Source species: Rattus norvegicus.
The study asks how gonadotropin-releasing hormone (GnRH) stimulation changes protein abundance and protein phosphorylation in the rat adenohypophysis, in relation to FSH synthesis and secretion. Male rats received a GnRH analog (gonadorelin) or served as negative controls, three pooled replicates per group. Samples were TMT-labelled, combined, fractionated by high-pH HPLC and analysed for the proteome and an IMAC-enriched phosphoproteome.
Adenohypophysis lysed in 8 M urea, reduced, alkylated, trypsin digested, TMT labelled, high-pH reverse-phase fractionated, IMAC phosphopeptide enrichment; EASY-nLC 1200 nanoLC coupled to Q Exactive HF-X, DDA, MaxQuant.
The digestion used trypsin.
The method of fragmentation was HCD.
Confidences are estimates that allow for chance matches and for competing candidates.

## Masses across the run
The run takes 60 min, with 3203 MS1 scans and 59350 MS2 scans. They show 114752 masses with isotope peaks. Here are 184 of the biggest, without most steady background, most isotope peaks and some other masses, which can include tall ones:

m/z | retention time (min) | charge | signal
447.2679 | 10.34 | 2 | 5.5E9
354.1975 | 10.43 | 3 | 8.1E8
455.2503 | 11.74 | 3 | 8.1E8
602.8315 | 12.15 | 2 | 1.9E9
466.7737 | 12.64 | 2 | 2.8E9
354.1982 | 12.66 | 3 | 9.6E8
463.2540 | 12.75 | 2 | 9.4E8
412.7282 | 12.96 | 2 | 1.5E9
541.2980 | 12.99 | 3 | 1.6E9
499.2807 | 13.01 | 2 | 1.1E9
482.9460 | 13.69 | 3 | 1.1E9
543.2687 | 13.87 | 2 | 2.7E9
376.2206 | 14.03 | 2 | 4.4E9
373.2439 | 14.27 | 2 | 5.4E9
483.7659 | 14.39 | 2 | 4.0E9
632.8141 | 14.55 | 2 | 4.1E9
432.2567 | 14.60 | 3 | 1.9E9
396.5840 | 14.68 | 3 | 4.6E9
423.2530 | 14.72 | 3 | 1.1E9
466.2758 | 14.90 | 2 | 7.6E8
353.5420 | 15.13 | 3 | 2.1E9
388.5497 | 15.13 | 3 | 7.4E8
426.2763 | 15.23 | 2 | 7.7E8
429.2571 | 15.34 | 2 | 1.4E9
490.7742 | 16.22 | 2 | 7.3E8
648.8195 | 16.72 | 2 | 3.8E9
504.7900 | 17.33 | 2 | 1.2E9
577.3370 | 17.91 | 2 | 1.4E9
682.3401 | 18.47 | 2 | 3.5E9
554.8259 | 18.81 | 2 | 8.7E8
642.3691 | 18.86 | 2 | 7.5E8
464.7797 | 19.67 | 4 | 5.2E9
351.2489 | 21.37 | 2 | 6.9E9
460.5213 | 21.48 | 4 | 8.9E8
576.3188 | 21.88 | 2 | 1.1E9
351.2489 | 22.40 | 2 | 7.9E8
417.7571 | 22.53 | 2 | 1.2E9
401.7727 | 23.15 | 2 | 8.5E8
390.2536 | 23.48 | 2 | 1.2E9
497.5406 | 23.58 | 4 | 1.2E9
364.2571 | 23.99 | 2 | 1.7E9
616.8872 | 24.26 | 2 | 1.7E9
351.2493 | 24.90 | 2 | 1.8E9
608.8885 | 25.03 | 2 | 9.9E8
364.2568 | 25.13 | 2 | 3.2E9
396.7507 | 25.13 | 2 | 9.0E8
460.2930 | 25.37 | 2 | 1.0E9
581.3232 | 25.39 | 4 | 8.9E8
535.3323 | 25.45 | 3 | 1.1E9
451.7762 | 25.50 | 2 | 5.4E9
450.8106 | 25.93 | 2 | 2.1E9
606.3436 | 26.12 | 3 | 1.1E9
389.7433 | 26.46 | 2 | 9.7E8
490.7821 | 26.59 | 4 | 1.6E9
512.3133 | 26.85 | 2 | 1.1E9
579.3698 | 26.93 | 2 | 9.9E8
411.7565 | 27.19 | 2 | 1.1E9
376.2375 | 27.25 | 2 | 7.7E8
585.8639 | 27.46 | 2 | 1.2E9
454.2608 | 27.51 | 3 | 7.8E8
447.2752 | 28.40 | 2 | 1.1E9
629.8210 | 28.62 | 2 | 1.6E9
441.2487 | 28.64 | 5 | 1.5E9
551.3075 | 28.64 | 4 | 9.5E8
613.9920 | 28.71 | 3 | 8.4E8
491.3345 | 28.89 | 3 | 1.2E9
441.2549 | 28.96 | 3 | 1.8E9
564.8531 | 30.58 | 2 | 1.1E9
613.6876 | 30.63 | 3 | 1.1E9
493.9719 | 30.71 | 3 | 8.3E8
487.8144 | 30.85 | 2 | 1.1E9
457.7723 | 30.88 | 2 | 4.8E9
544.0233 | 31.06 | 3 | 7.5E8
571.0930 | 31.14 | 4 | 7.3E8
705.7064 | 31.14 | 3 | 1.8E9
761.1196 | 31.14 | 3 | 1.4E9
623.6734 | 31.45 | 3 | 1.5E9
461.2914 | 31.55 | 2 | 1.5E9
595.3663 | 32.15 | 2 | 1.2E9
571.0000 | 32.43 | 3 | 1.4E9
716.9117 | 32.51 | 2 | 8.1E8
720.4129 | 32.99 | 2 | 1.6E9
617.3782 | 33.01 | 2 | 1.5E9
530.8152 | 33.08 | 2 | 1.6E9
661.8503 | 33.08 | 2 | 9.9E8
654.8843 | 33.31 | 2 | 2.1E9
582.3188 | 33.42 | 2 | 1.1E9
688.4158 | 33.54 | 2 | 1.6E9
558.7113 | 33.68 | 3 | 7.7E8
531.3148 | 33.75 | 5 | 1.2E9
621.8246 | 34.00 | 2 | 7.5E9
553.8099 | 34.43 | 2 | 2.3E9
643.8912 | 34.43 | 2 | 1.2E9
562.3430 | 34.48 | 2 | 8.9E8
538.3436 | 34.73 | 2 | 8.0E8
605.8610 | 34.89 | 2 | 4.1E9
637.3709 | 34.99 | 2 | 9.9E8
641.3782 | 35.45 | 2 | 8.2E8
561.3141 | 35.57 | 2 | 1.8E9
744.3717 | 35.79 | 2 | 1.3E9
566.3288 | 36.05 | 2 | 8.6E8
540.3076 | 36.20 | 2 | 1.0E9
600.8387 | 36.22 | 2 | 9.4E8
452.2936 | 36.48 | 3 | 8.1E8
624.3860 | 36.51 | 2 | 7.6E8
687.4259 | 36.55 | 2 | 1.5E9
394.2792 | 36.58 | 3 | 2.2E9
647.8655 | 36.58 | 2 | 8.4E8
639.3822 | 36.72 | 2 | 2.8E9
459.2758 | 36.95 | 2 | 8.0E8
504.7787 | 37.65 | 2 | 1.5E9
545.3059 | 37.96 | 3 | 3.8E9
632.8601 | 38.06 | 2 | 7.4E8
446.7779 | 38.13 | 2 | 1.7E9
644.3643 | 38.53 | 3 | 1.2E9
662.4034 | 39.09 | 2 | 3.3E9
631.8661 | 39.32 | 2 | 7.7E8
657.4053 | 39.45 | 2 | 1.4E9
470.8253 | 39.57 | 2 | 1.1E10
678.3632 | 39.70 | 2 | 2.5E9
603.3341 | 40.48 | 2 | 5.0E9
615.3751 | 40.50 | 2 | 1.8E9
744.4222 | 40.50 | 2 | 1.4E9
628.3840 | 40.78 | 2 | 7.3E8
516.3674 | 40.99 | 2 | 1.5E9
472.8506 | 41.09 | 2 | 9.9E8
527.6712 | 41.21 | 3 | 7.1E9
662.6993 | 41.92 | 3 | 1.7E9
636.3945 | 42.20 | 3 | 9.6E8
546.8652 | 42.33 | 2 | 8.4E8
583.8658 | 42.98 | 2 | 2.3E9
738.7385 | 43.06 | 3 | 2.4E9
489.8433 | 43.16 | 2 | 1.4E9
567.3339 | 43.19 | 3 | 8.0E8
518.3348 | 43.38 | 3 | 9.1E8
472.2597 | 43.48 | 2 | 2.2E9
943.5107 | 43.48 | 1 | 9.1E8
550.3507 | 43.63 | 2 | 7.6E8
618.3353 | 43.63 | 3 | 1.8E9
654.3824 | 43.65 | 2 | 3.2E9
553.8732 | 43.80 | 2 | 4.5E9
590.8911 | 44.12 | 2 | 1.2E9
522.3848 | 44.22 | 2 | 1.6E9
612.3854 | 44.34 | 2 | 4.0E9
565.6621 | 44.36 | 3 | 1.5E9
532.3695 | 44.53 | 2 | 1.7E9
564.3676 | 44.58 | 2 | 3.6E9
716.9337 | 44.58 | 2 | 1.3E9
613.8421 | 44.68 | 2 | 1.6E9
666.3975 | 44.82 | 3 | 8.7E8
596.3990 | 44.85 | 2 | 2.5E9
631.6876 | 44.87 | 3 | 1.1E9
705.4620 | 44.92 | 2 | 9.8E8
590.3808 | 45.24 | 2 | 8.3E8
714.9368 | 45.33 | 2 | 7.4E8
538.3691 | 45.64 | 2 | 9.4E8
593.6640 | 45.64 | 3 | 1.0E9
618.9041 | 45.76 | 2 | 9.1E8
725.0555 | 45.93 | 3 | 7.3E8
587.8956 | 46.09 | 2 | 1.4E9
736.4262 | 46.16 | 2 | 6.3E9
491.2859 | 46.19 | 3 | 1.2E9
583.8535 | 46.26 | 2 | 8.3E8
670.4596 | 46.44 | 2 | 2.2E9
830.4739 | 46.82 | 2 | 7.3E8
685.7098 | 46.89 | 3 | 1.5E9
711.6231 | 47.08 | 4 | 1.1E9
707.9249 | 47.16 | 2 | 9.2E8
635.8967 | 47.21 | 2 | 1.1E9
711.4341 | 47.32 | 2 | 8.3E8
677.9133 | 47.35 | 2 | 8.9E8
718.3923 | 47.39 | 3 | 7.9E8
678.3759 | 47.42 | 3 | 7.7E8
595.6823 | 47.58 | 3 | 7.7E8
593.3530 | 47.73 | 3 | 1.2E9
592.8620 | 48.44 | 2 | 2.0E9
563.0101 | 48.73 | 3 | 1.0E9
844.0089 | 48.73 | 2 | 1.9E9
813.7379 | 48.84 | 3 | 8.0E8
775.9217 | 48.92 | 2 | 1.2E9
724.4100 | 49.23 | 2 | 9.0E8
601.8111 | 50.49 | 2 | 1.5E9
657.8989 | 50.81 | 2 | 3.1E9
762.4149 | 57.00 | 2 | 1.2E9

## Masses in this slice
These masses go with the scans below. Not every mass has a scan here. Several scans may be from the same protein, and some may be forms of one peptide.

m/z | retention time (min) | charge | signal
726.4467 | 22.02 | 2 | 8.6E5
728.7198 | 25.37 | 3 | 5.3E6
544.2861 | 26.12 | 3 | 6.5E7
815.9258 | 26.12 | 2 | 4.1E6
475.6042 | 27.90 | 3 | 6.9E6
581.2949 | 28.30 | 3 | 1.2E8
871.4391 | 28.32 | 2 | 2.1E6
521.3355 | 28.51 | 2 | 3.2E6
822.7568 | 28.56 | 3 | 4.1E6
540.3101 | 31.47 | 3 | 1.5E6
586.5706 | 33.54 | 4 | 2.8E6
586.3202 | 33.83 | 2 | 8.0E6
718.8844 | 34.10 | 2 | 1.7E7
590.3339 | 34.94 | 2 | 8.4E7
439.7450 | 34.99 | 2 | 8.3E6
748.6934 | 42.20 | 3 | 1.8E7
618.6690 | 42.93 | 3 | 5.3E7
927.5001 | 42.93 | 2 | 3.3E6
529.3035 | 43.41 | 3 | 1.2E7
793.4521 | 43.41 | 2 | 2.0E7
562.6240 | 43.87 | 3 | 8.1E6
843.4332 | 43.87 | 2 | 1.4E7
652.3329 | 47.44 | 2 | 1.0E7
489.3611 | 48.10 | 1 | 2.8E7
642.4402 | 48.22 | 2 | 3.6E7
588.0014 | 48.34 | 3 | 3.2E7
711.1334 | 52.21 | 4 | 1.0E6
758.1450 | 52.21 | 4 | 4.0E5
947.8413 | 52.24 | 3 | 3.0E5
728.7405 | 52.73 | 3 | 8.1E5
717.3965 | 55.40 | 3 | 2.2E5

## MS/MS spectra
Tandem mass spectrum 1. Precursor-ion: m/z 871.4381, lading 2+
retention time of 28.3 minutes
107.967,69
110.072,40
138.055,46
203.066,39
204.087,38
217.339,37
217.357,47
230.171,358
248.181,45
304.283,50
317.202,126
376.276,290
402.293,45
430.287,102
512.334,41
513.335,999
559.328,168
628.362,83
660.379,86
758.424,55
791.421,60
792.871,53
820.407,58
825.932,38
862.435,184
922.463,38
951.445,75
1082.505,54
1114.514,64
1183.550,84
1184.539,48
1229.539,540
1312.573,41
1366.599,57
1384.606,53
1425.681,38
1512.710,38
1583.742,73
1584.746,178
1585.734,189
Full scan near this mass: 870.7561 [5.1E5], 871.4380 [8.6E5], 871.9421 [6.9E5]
What each peak is: y2 at 513.335; b8 at 1229.539; intact tag at 230.171; y1 at 376.276; parent-18^2 at 862.435; b3 at 559.328; b1 at 317.202; b2 at 430.287; b4 at 660.379; y7 at 1183.550; y3 at 628.362; b6 at 951.445; b7 at 1114.514; y4 at 791.421; b5 at 820.407; b9 at 1366.599; y6 at 1082.505; a2 at 402.293; y8 at 1312.573; immonium H at 110.072; y5 at 922.463; y9 at 1425.681
Sequence: [TMT6plex]-SLETC[Carbamidomethyl]MYDHK[TMT6plex] (99%)

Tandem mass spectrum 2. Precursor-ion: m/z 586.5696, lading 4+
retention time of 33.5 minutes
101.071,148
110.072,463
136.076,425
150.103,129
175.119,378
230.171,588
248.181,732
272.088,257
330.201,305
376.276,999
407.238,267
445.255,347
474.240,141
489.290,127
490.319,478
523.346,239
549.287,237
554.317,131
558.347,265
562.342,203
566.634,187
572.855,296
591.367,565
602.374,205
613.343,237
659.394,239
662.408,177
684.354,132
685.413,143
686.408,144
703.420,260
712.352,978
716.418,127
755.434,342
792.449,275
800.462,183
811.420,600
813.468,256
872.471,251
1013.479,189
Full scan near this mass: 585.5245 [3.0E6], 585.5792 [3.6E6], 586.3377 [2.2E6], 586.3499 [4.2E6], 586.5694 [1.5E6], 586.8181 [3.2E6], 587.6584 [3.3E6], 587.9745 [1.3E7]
What each peak is: y1 at 376.276; intact tag at 230.171; y4^2 at 330.201; y6^2 at 407.238; b5 at 703.420; y6 at 813.468; y4 at 659.394; b4 at 602.374; y3 at 562.342; immonium Q at 101.071; b5-18 at 685.413; y5 at 716.418; b3 at 489.290
Sequence: [TMT6plex]-TSAITLGSAQAGQDPGPGEK[TMT6plex] (90%)

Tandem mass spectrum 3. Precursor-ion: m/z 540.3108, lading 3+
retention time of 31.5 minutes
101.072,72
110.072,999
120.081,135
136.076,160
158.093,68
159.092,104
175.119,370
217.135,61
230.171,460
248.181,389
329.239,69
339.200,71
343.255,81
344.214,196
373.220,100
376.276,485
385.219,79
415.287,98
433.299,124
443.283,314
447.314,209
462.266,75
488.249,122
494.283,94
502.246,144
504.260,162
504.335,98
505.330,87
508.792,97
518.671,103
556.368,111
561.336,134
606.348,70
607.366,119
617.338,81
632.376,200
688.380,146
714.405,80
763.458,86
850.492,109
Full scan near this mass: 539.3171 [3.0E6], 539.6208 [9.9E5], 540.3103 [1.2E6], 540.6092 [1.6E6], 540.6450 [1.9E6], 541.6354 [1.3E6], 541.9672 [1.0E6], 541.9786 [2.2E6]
What each peak is: immonium H at 110.072; intact tag at 230.171; y1 at 175.119; y6 at 632.376; immonium Y at 136.076; y5 at 561.336; b3 at 607.366; b6 at 850.492; b2 at 494.283; b5 at 763.458; y7^2 at 385.219; y4 at 462.266; y1-17 at 158.093
Sequence: [TMT6plex]-YTLVGSHAVSSLR (99%)

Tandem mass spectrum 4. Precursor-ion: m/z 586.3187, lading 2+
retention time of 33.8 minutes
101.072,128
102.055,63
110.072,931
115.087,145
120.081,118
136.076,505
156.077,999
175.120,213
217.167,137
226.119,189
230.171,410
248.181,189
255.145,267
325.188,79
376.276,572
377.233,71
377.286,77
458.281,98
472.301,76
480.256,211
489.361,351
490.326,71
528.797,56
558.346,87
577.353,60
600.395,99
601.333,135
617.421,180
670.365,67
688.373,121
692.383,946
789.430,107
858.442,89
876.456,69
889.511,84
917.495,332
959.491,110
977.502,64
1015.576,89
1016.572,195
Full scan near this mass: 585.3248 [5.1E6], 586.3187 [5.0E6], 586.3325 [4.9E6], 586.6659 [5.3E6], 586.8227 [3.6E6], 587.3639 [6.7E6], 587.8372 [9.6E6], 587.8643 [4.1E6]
What each peak is: y1 at 156.077; b4 at 692.383; immonium H at 110.072; intact tag at 230.171; b6 at 917.495; y2 at 255.145; y4 at 480.256; b7 at 1016.572; internal PQ at 226.119; immonium Q at 101.072; immonium F at 120.081; b5 at 789.430; internal PQV at 325.188; b2 at 490.326; b1 at 377.233; b3 at 577.353
Sequence: [TMT6plex]-FLSDPQVH (99%)

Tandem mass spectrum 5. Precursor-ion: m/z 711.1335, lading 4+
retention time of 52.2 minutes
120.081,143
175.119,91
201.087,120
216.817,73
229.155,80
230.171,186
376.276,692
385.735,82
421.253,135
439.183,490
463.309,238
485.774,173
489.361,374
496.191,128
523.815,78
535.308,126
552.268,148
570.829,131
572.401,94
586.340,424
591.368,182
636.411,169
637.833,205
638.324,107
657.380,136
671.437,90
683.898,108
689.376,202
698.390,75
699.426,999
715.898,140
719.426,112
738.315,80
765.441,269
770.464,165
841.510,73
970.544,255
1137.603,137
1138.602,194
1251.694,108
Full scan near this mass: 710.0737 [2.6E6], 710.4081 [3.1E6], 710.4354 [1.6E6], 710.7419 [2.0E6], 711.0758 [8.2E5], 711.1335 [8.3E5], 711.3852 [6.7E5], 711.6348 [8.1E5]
What each peak is: y1 at 376.276; b3 at 586.340; b7 at 970.544; y2 at 463.309; y10^2 at 637.833; intact tag at 230.171; y3 at 591.368; b5 at 770.464; b4 at 657.380; y4 at 719.426
Sequence: [TMT6plex]-VQEAIAEVAAELNPDGSAQQQSK[TMT6plex] (90%)

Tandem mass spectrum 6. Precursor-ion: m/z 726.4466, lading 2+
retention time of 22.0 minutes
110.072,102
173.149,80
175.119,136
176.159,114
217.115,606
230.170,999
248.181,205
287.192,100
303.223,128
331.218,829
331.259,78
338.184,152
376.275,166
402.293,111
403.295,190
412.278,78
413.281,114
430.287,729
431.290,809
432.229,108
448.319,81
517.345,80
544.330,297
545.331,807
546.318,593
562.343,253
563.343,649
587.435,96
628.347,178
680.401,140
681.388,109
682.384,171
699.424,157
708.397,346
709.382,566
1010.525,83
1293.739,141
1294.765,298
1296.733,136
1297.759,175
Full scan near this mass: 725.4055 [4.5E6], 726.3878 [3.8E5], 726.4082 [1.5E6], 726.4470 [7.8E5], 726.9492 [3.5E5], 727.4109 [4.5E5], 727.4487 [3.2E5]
What each peak is: none made
Sequence: no confident match

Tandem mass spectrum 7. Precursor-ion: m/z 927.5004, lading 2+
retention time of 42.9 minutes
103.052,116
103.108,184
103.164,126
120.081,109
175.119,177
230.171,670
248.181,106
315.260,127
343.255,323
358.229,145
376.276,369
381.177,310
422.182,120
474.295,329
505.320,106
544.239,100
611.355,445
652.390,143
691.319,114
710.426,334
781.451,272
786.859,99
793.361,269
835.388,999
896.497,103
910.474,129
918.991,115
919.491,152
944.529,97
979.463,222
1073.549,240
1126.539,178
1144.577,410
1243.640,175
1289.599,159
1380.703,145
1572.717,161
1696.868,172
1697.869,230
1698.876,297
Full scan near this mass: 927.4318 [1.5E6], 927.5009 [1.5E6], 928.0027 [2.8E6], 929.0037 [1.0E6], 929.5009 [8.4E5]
What each peak is: intact tag at 230.171; b3 at 611.355; y7 at 1144.577; y1 at 376.276; b4 at 710.426; b2 at 474.295; b1 at 343.255; b5 at 781.451; y8 at 1243.640; parent-17^2 M+1 at 919.491; y9 at 1380.703; y3 at 652.390; y5 at 910.474; a1 at 315.260; parent-17^2 at 918.991; immonium F at 120.081; y2 at 505.320; b6 at 944.529
Sequence: [TMT6plex]-LMHVAYEEFEK[TMT6plex] (99%)

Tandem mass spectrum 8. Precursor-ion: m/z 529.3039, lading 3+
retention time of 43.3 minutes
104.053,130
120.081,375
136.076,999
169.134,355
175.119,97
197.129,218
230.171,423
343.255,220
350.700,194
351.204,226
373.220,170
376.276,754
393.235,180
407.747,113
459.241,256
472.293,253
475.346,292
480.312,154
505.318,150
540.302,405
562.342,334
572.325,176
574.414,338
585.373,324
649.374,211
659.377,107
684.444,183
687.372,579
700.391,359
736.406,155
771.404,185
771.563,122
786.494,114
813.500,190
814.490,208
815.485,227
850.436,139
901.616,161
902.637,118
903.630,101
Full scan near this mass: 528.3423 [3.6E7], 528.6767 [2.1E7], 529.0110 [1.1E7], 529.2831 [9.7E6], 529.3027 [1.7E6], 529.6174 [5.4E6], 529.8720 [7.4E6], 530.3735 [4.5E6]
What each peak is: intact tag at 230.171; b4 at 700.391; y5 at 585.373; b2 at 459.241; y4 at 472.293; y7 at 815.485; y6 at 684.444; b3 at 572.325; y3 at 373.220; immonium M at 104.053; y1 at 175.119
Sequence: [TMT6plex]-DNIQAMVIVPTR (99%)

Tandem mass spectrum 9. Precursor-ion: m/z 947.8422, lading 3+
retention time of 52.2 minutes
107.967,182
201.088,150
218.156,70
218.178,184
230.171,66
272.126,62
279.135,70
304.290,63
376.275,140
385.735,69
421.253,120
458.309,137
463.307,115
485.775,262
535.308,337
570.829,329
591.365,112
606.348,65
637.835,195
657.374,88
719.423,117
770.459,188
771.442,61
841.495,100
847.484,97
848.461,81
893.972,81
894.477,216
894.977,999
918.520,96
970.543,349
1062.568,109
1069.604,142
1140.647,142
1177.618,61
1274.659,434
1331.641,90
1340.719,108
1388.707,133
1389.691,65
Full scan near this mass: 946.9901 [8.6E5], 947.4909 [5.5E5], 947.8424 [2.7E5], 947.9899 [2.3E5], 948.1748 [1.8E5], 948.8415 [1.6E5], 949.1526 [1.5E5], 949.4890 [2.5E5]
The same neutral mass as scan 5, in a different charge state and at about the same time. Recurring here: scan 5's b4, b5, b7, y1, y2, y3, y4 and y10^2.
What each peak is: y10 at 1274.659; b7 at 970.543; y10^2 at 637.835; b5 at 770.459; internal EA at 201.088; b9 at 1140.647; b8 at 1069.604; y1 at 376.275; y11 at 1388.707; y4 at 719.423; y2 at 463.307; y3 at 591.365; y8 at 1062.568; b11 at 1340.719; b6 at 841.495; y5 at 847.484; y6 at 918.520; b4 at 657.374; intact tag at 230.171; internal AAE at 272.126; y9 at 1177.618
Sequence: [TMT6plex]-VQEAIAEVAAELNPDGSAQQQSK[TMT6plex] (99%)

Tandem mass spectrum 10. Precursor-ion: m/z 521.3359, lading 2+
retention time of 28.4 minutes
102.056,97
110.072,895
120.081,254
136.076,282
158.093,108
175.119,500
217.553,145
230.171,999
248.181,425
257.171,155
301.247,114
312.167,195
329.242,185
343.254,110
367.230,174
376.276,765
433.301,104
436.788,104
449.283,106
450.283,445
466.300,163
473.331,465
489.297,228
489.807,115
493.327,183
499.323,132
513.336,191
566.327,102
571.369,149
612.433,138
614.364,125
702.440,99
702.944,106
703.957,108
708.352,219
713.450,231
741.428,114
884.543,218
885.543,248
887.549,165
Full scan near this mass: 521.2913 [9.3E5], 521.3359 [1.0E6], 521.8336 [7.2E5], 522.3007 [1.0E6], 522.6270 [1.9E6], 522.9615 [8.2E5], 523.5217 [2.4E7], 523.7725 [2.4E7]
What each peak is: intact tag at 230.171; y1 at 175.119; y3-17 at 312.167; b1 at 329.242; b4 at 612.433; y6 at 614.364; a1 at 301.247; y1-17 at 158.093
Sequence: [TMT6plex]-VVIATPGR (75%)

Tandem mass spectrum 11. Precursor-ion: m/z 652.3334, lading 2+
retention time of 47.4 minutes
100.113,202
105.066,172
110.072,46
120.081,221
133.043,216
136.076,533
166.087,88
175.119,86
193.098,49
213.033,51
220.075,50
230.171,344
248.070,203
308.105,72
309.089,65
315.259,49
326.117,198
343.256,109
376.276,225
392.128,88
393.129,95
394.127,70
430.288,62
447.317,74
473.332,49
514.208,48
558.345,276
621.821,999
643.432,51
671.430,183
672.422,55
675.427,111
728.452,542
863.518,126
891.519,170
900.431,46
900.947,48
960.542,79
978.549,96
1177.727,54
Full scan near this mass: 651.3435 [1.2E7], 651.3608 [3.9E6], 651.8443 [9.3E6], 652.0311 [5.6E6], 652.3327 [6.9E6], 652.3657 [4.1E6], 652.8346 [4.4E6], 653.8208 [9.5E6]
What each peak is: b5 at 728.452; immonium Y at 136.076; intact tag at 230.171; b3 at 558.345; immonium F at 120.081; immonium C(cam) at 133.043; internal SC[Carbamidomethyl] at 248.070; y2 at 326.117; b4 at 671.430; b6 at 891.519; a6 at 863.518; b1 at 343.256; b7 at 978.549; y1 at 166.087; b7-18 at 960.542; y2-18 at 308.105; b2 at 430.288; a4 at 643.432; internal SC[Carbamidomethyl]-28 at 220.075; a1 at 315.259
Sequence: [TMT6plex]-ISQLGYSC[Carbamidomethyl]F (99%)

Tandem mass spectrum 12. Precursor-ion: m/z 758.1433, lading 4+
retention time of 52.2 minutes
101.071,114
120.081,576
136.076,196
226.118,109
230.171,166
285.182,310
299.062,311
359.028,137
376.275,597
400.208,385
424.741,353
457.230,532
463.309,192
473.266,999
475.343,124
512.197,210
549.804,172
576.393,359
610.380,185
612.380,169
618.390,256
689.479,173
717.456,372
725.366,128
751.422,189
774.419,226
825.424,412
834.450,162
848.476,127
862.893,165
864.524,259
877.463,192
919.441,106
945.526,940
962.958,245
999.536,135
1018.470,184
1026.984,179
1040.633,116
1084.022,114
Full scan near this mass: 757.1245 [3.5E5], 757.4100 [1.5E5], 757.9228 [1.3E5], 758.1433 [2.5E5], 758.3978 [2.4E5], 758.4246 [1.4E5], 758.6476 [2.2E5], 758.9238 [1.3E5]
What each peak is: immonium F at 120.081; b4 at 717.456; b5 at 864.524; b3 at 618.390; y16^2 at 962.958; y17-17^2 at 1018.470; y17^2 at 1026.984; y5 at 612.380; intact tag at 230.171; y14^2 at 862.893; y12^2 at 725.366; immonium Q at 101.071; y15^2 at 919.441
Sequence: [TMT6plex]-FIQVFLQSIC[Carbamidomethyl]DGERDENHPNLIR (90%)

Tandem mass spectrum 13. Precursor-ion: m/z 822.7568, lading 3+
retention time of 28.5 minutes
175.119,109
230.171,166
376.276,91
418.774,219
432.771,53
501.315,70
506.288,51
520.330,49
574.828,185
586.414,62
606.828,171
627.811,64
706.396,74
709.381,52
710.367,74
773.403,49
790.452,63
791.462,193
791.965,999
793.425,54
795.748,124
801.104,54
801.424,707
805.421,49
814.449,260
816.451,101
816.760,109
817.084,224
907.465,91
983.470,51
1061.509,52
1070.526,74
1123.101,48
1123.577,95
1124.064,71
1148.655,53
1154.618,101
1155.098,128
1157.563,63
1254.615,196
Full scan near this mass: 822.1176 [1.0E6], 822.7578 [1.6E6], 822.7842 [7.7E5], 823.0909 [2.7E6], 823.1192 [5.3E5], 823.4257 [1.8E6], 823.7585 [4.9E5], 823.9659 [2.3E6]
What each peak is: parent-64^3 at 801.424; parent-17^3 at 817.084; y10 at 1254.615; b6^2 at 606.828; intact tag at 230.171; y1 at 175.119; parent-18^3 at 816.760; y7 at 907.465; y8 at 1070.526; y4 at 501.315; y10^2 at 627.811; y9 at 1157.563; y6 at 793.425; b6-64 at 1148.655; b3^2 at 432.771; b12^2 at 983.470; b4^2 at 506.288
Sequence: [TMT6plex]-K[TMT6plex]NYM[Oxidation]SNPSYNYEIVNR (99%)

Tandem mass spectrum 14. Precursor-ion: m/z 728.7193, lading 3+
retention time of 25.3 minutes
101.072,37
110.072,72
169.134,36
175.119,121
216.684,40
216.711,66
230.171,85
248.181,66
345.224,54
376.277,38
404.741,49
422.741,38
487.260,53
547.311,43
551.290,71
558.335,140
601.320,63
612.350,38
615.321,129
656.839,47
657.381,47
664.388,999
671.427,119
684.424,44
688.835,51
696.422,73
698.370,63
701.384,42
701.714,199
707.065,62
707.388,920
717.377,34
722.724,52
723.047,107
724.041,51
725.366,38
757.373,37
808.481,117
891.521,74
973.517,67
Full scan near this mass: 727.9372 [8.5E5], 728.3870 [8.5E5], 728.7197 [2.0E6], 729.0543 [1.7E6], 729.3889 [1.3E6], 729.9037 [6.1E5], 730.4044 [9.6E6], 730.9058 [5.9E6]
What each peak is: parent-64^3 at 707.388; y5 at 558.335; b8^2 at 615.321; y1 at 175.119; y6 at 671.427; y7 at 808.481; parent-17^3 at 723.047; intact tag at 230.171; y8-64 at 891.521; immonium H at 110.072; b7^2 at 551.290; b6 at 973.517; y3 at 345.224; b6^2 at 487.260; parent-18^3 at 722.724; b9^2 at 688.835; y7^2 at 404.741; b5^2 at 422.741; immonium Q at 101.072; b10^2 at 757.373
Sequence: [TMT6plex]-RSELEEQQM[Oxidation]HLNVGLR (99%)

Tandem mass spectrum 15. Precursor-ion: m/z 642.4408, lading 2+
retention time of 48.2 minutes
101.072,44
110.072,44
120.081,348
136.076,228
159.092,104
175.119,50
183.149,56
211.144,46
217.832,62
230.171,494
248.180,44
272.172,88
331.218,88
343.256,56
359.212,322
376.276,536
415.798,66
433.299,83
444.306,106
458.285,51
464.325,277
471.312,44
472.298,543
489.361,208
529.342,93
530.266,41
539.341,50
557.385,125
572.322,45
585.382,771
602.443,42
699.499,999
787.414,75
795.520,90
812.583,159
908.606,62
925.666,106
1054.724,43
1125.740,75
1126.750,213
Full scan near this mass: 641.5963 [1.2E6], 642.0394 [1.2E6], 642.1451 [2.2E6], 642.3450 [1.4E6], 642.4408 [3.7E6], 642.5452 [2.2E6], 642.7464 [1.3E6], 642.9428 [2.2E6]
What each peak is: y4 at 699.499; b3 at 585.382; b2 at 472.298; y1 at 376.276; intact tag at 230.171; b1 at 359.212; y2 at 489.361; y5 at 812.583; a3 at 557.385; y6 at 925.666; a2 at 444.306; b5 at 795.520; a1 at 331.218; b6 at 908.606; internal LP-28 at 183.149; internal LP at 211.144; y3 at 602.443
Sequence: [TMT6plex]-ELLPIIK[TMT6plex] (90%)

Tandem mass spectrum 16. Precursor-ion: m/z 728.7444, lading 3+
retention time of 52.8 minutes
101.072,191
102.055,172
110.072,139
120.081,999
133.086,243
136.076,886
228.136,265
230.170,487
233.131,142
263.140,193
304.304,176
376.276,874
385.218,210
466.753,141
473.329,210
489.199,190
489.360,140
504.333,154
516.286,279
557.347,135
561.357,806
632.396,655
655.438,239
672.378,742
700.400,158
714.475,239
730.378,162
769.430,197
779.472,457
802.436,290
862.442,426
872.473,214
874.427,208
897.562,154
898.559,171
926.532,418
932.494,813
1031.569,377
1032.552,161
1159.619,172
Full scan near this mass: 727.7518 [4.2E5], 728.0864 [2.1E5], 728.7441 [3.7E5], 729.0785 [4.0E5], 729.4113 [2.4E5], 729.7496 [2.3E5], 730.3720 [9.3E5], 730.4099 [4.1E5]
What each peak is: immonium F at 120.081; immonium Y at 136.076; y1 at 376.276; b6 at 932.494; y3 at 561.357; b4 at 672.378; y4 at 632.396; intact tag at 230.170; y5 at 779.472; y6 at 926.532; b7 at 1031.569; internal VQ at 228.136; b5 at 769.430; internal YV at 263.140; immonium Q at 101.072; b8 at 1159.619; y2 at 504.333; b3 at 557.347
Sequence: [TMT6plex]-DLVDPYVQVFFAGQK[TMT6plex] (99%)

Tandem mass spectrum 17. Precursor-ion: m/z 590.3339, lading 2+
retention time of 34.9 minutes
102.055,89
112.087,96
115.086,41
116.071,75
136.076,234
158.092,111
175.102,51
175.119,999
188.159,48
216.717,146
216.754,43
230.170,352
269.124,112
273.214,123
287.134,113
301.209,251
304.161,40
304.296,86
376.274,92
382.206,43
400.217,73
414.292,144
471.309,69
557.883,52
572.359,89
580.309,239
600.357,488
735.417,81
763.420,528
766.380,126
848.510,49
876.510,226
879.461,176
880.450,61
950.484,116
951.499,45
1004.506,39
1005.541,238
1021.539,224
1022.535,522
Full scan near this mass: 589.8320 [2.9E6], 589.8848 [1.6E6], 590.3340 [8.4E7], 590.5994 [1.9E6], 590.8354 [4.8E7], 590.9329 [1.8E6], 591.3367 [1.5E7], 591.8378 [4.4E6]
What each peak is: y1 at 175.119; b5 at 763.420; b4 at 600.357; intact tag at 230.170; b1 at 301.209; y4 at 580.309; b7 at 1005.541; immonium Y at 136.076; b6 at 876.510; y7 at 879.461; b2 at 414.292; y6 at 766.380; a1 at 273.214; y2-17 at 287.134; y1-17 at 158.092; immonium R-17 at 112.087; immonium E at 102.055; a4 at 572.359; y3-17 at 400.217; b3 at 471.309; a6 at 848.510; y2 at 304.161
Sequence: [TMT6plex]-ALGEYLER (99%)

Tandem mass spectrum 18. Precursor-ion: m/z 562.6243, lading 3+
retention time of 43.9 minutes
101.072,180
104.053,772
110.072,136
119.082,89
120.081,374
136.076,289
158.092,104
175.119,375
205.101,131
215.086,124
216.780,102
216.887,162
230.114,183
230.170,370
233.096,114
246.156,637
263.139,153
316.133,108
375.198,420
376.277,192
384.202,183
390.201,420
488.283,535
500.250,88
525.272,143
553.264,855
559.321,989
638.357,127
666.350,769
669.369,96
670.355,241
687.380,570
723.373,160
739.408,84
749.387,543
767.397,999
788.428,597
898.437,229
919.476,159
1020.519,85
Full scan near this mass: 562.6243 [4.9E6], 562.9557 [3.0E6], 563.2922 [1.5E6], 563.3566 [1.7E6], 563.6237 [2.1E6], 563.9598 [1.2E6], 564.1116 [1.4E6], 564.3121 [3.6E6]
What each peak is: b4 at 767.397; y5 at 559.321; b2 at 553.264; immonium M at 104.053; b3 at 666.350; y2 at 246.156; y7 at 788.428; y6 at 687.380; b4-18 at 749.387; y4 at 488.283; b1 at 390.201; y3 at 375.198; y1 at 175.119; intact tag at 230.170; immonium Y at 136.076; y6-17 at 670.355; b5 at 898.437; internal TQ at 230.114; immonium Q at 101.072; y8 at 919.476; a2 at 525.272; internal TM-28 at 205.101; a3 at 638.357; internal TM-18 at 215.086; internal TM at 233.096; y1-17 at 158.092; y6-18 at 669.369; y9 at 1020.519
Sequence: [TMT6plex]-C[Carbamidomethyl]YLTMTQALEAR (99%)

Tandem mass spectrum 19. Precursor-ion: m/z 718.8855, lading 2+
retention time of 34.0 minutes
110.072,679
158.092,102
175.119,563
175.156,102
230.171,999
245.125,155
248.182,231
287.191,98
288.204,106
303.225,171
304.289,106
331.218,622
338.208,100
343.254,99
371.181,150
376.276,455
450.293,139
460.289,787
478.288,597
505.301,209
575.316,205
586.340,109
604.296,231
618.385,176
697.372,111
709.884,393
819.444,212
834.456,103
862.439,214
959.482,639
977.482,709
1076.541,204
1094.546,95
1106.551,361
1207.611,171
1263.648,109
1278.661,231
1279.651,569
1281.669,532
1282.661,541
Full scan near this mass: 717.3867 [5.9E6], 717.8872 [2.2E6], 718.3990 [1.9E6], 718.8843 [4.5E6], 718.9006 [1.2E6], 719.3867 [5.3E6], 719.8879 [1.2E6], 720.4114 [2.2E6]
What each peak is: intact tag at 230.171; y4 at 460.289; b7 at 977.482; y9 at 959.482; b1 at 331.218; b2 at 478.288; y1 at 175.119; parent-18^2 at 709.884; y10 at 1106.551; y5 at 575.316; b8 at 1076.541; a1 at 303.225; y2-17 at 245.125; a2 at 450.293; y1-17 at 158.092
Sequence: [TMT6plex]-TFPSAEDVVSR (99%)

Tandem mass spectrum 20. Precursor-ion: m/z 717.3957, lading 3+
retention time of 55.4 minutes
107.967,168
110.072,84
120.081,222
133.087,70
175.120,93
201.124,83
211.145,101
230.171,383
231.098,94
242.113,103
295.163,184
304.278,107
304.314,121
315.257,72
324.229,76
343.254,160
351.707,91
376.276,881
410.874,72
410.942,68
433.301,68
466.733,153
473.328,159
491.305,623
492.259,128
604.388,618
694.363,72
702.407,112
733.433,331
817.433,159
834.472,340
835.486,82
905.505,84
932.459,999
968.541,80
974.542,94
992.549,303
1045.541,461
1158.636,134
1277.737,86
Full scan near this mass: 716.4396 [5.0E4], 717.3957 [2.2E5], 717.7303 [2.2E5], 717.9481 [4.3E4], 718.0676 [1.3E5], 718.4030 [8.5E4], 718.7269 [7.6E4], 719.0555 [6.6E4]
What each peak is: b6 at 932.459; y1 at 376.276; y2 at 491.305; y3 at 604.388; b7 at 1045.541; intact tag at 230.171; y5 at 834.472; y4 at 733.433; y7 at 992.549; immonium F at 120.081; b5 at 817.433; b8 at 1158.636; b4 at 702.407; internal PL at 211.145; y7-18 at 974.542; internal TE at 231.098; y6 at 905.505; internal LS at 201.124
Sequence: [TMT6plex]-DFPLN[Deamidated]DLLSATELDK[TMT6plex] (99%)

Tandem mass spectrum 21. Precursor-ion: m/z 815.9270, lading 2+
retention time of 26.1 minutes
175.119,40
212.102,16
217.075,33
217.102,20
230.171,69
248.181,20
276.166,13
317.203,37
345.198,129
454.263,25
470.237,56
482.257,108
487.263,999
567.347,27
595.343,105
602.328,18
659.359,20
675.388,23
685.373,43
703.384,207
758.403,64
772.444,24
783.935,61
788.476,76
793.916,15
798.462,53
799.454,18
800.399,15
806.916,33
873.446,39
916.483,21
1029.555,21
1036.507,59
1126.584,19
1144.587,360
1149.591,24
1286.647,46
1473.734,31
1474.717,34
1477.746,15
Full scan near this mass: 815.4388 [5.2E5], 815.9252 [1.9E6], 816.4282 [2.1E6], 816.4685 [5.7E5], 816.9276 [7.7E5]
What each peak is: y4 at 487.263; b8 at 1144.587; b1 at 345.198; b2 at 482.257; b3 at 595.343; intact tag at 230.171; b4 at 758.403; y9 at 1036.507; y4-17 at 470.237; y11 at 1286.647; y1 at 175.119; y8 at 873.446; a1 at 317.203; parent-18^2 at 806.916; a3 at 567.347; a2 at 454.263; y10 at 1149.591; b7 at 1029.555; b6 at 916.483; b8-18 at 1126.584; internal PN at 212.102; y2 at 276.166
Sequence: [TMT6plex]-DHLYGTLDPNTR (99%)

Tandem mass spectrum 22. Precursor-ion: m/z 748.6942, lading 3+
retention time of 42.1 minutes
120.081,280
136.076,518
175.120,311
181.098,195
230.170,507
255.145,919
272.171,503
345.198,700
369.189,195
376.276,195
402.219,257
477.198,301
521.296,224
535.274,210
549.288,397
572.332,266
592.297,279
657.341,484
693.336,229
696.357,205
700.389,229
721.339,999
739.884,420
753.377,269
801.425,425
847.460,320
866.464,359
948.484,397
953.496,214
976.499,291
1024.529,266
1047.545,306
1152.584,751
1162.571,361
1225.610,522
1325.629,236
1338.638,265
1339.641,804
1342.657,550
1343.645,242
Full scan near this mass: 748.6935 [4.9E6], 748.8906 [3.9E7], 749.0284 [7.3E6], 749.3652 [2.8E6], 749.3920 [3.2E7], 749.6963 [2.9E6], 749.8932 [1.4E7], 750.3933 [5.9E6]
What each peak is: b5 at 721.339; immonium Y at 136.076; intact tag at 230.170; b5-64 at 657.341; y9 at 1162.571; y6 at 847.460; y1 at 175.120; y8 at 1047.545; internal PTYD at 477.198; y7 at 976.499; immonium F at 120.081; b4 at 592.297; y4 at 572.332; y10 at 1325.629; y5 at 700.389; b3 at 535.274
Sequence: [TMT6plex]-GTM[Oxidation]GEPTYDAEFQHFLR (99%)

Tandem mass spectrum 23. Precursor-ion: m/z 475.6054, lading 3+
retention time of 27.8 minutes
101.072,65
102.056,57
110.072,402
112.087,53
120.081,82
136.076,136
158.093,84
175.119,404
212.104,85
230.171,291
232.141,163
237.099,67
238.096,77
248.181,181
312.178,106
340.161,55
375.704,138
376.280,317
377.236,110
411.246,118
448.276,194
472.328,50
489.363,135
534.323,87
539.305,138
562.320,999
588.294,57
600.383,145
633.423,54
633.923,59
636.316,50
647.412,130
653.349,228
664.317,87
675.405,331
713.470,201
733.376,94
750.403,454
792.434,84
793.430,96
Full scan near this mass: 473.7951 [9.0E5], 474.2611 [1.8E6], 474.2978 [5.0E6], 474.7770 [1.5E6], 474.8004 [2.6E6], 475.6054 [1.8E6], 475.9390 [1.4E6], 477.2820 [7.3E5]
What each peak is: b3 at 562.320; y6 at 750.403; y1 at 175.119; immonium H at 110.072; b4 at 675.405; intact tag at 230.171; y5 at 653.349; b2 at 448.276; y4 at 539.305; y6^2 at 375.704; a4 at 647.412; y3 at 411.246; b1 at 377.236; y2 at 312.178; y6-17 at 733.376; a3 at 534.323; internal PN at 212.104; y1-17 at 158.093; immonium F at 120.081; immonium Q at 101.072; internal PNQ at 340.161; immonium R-17 at 112.087; y5-17 at 636.316
Sequence: [TMT6plex]-FANLPNQVHR (99%)

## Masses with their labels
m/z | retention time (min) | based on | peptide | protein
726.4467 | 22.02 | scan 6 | no label | -
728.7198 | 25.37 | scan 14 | [TMT6plex]-RSELEEQQM[Oxidation]HLNVGLR | Dync1h1
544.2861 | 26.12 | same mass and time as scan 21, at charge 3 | [TMT6plex]-DHLYGTLDPNTR | Dync1h1
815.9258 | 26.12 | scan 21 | [TMT6plex]-DHLYGTLDPNTR | Dync1h1
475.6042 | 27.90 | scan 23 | [TMT6plex]-FANLPNQVHR | Septin2
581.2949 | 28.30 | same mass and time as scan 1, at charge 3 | [TMT6plex]-SLETC[Carbamidomethyl]MYDHK[TMT6plex] | Dync1h1
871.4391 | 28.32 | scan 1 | [TMT6plex]-SLETC[Carbamidomethyl]MYDHK[TMT6plex] | Dync1h1
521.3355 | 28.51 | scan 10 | [TMT6plex]-VVIATPGR (uncertain) | Ddx6, if the peptide is right
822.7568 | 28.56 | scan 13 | [TMT6plex]-K[TMT6plex]NYM[Oxidation]SNPSYNYEIVNR | Dync1h1
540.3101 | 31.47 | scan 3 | [TMT6plex]-YTLVGSHAVSSLR | Otof
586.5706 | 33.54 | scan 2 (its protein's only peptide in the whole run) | [TMT6plex]-TSAITLGSAQAGQDPGPGEK[TMT6plex] | Rab25 (rests on one peptide)
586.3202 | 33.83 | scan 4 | [TMT6plex]-FLSDPQVH | Dync1h1
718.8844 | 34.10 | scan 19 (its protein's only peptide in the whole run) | [TMT6plex]-TFPSAEDVVSR | Phf2 (rests on one peptide)
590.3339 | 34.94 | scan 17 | [TMT6plex]-ALGEYLER | Dync1h1
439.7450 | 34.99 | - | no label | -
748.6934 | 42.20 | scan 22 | [TMT6plex]-GTM[Oxidation]GEPTYDAEFQHFLR | Dync1h1
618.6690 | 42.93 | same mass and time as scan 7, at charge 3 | [TMT6plex]-LMHVAYEEFEK[TMT6plex] | Dync1h1
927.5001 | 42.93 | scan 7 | [TMT6plex]-LMHVAYEEFEK[TMT6plex] | Dync1h1
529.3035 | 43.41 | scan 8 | [TMT6plex]-DNIQAMVIVPTR | Ddx6
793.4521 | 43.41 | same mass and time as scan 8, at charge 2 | [TMT6plex]-DNIQAMVIVPTR | Ddx6
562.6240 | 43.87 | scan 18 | [TMT6plex]-C[Carbamidomethyl]YLTMTQALEAR | Dync1h1
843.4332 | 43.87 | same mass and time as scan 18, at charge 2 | [TMT6plex]-C[Carbamidomethyl]YLTMTQALEAR | Dync1h1
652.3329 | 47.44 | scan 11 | [TMT6plex]-ISQLGYSC[Carbamidomethyl]F | Ddx6
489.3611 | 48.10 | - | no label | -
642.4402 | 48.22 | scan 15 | [TMT6plex]-ELLPIIK[TMT6plex] | -
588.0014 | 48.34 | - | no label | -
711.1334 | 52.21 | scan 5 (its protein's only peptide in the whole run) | [TMT6plex]-VQEAIAEVAAELNPDGSAQQQSK[TMT6plex] | Gpam (rests on one peptide)
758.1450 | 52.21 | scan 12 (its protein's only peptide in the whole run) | [TMT6plex]-FIQVFLQSIC[Carbamidomethyl]DGERDENHPNLIR | GLTP (rests on one peptide)
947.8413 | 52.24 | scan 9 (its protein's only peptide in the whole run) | [TMT6plex]-VQEAIAEVAAELNPDGSAQQQSK[TMT6plex] | Gpam (rests on one peptide)
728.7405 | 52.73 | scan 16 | [TMT6plex]-DLVDPYVQVFFAGQK[TMT6plex] | Otof
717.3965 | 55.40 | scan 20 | [TMT6plex]-DFPLN[Deamidated]DLLSATELDK[TMT6plex] | Dync1h1

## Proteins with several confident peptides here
- Scans 1, 4, 7, 13, 14, 17, 18, 20, 21 and 22: 10 peptides of Cytoplasmic dynein 1 heavy chain 1 (Dync1h1, P38650). These scans cover residues 66-73, 336-350, 399-409, 861-870, 1612-1619, 1886-1897, 2260-2271, 3189-3204, 3367-3382 and 3892-3908 of its 4644 residues.
- Scans 3 and 16: 2 peptides of Otoferlin (Otof, Q9ERC5). These scans cover residues 465-479 and 1230-1242 of its 1993 residues.
- Scans 8 and 11: 2 peptides of Probable ATP-dependent RNA helicase DDX6 (Ddx6, D3ZD73). These scans cover residues 163-174 and 354-362 of its 483 residues. Scan 10 may belong here too.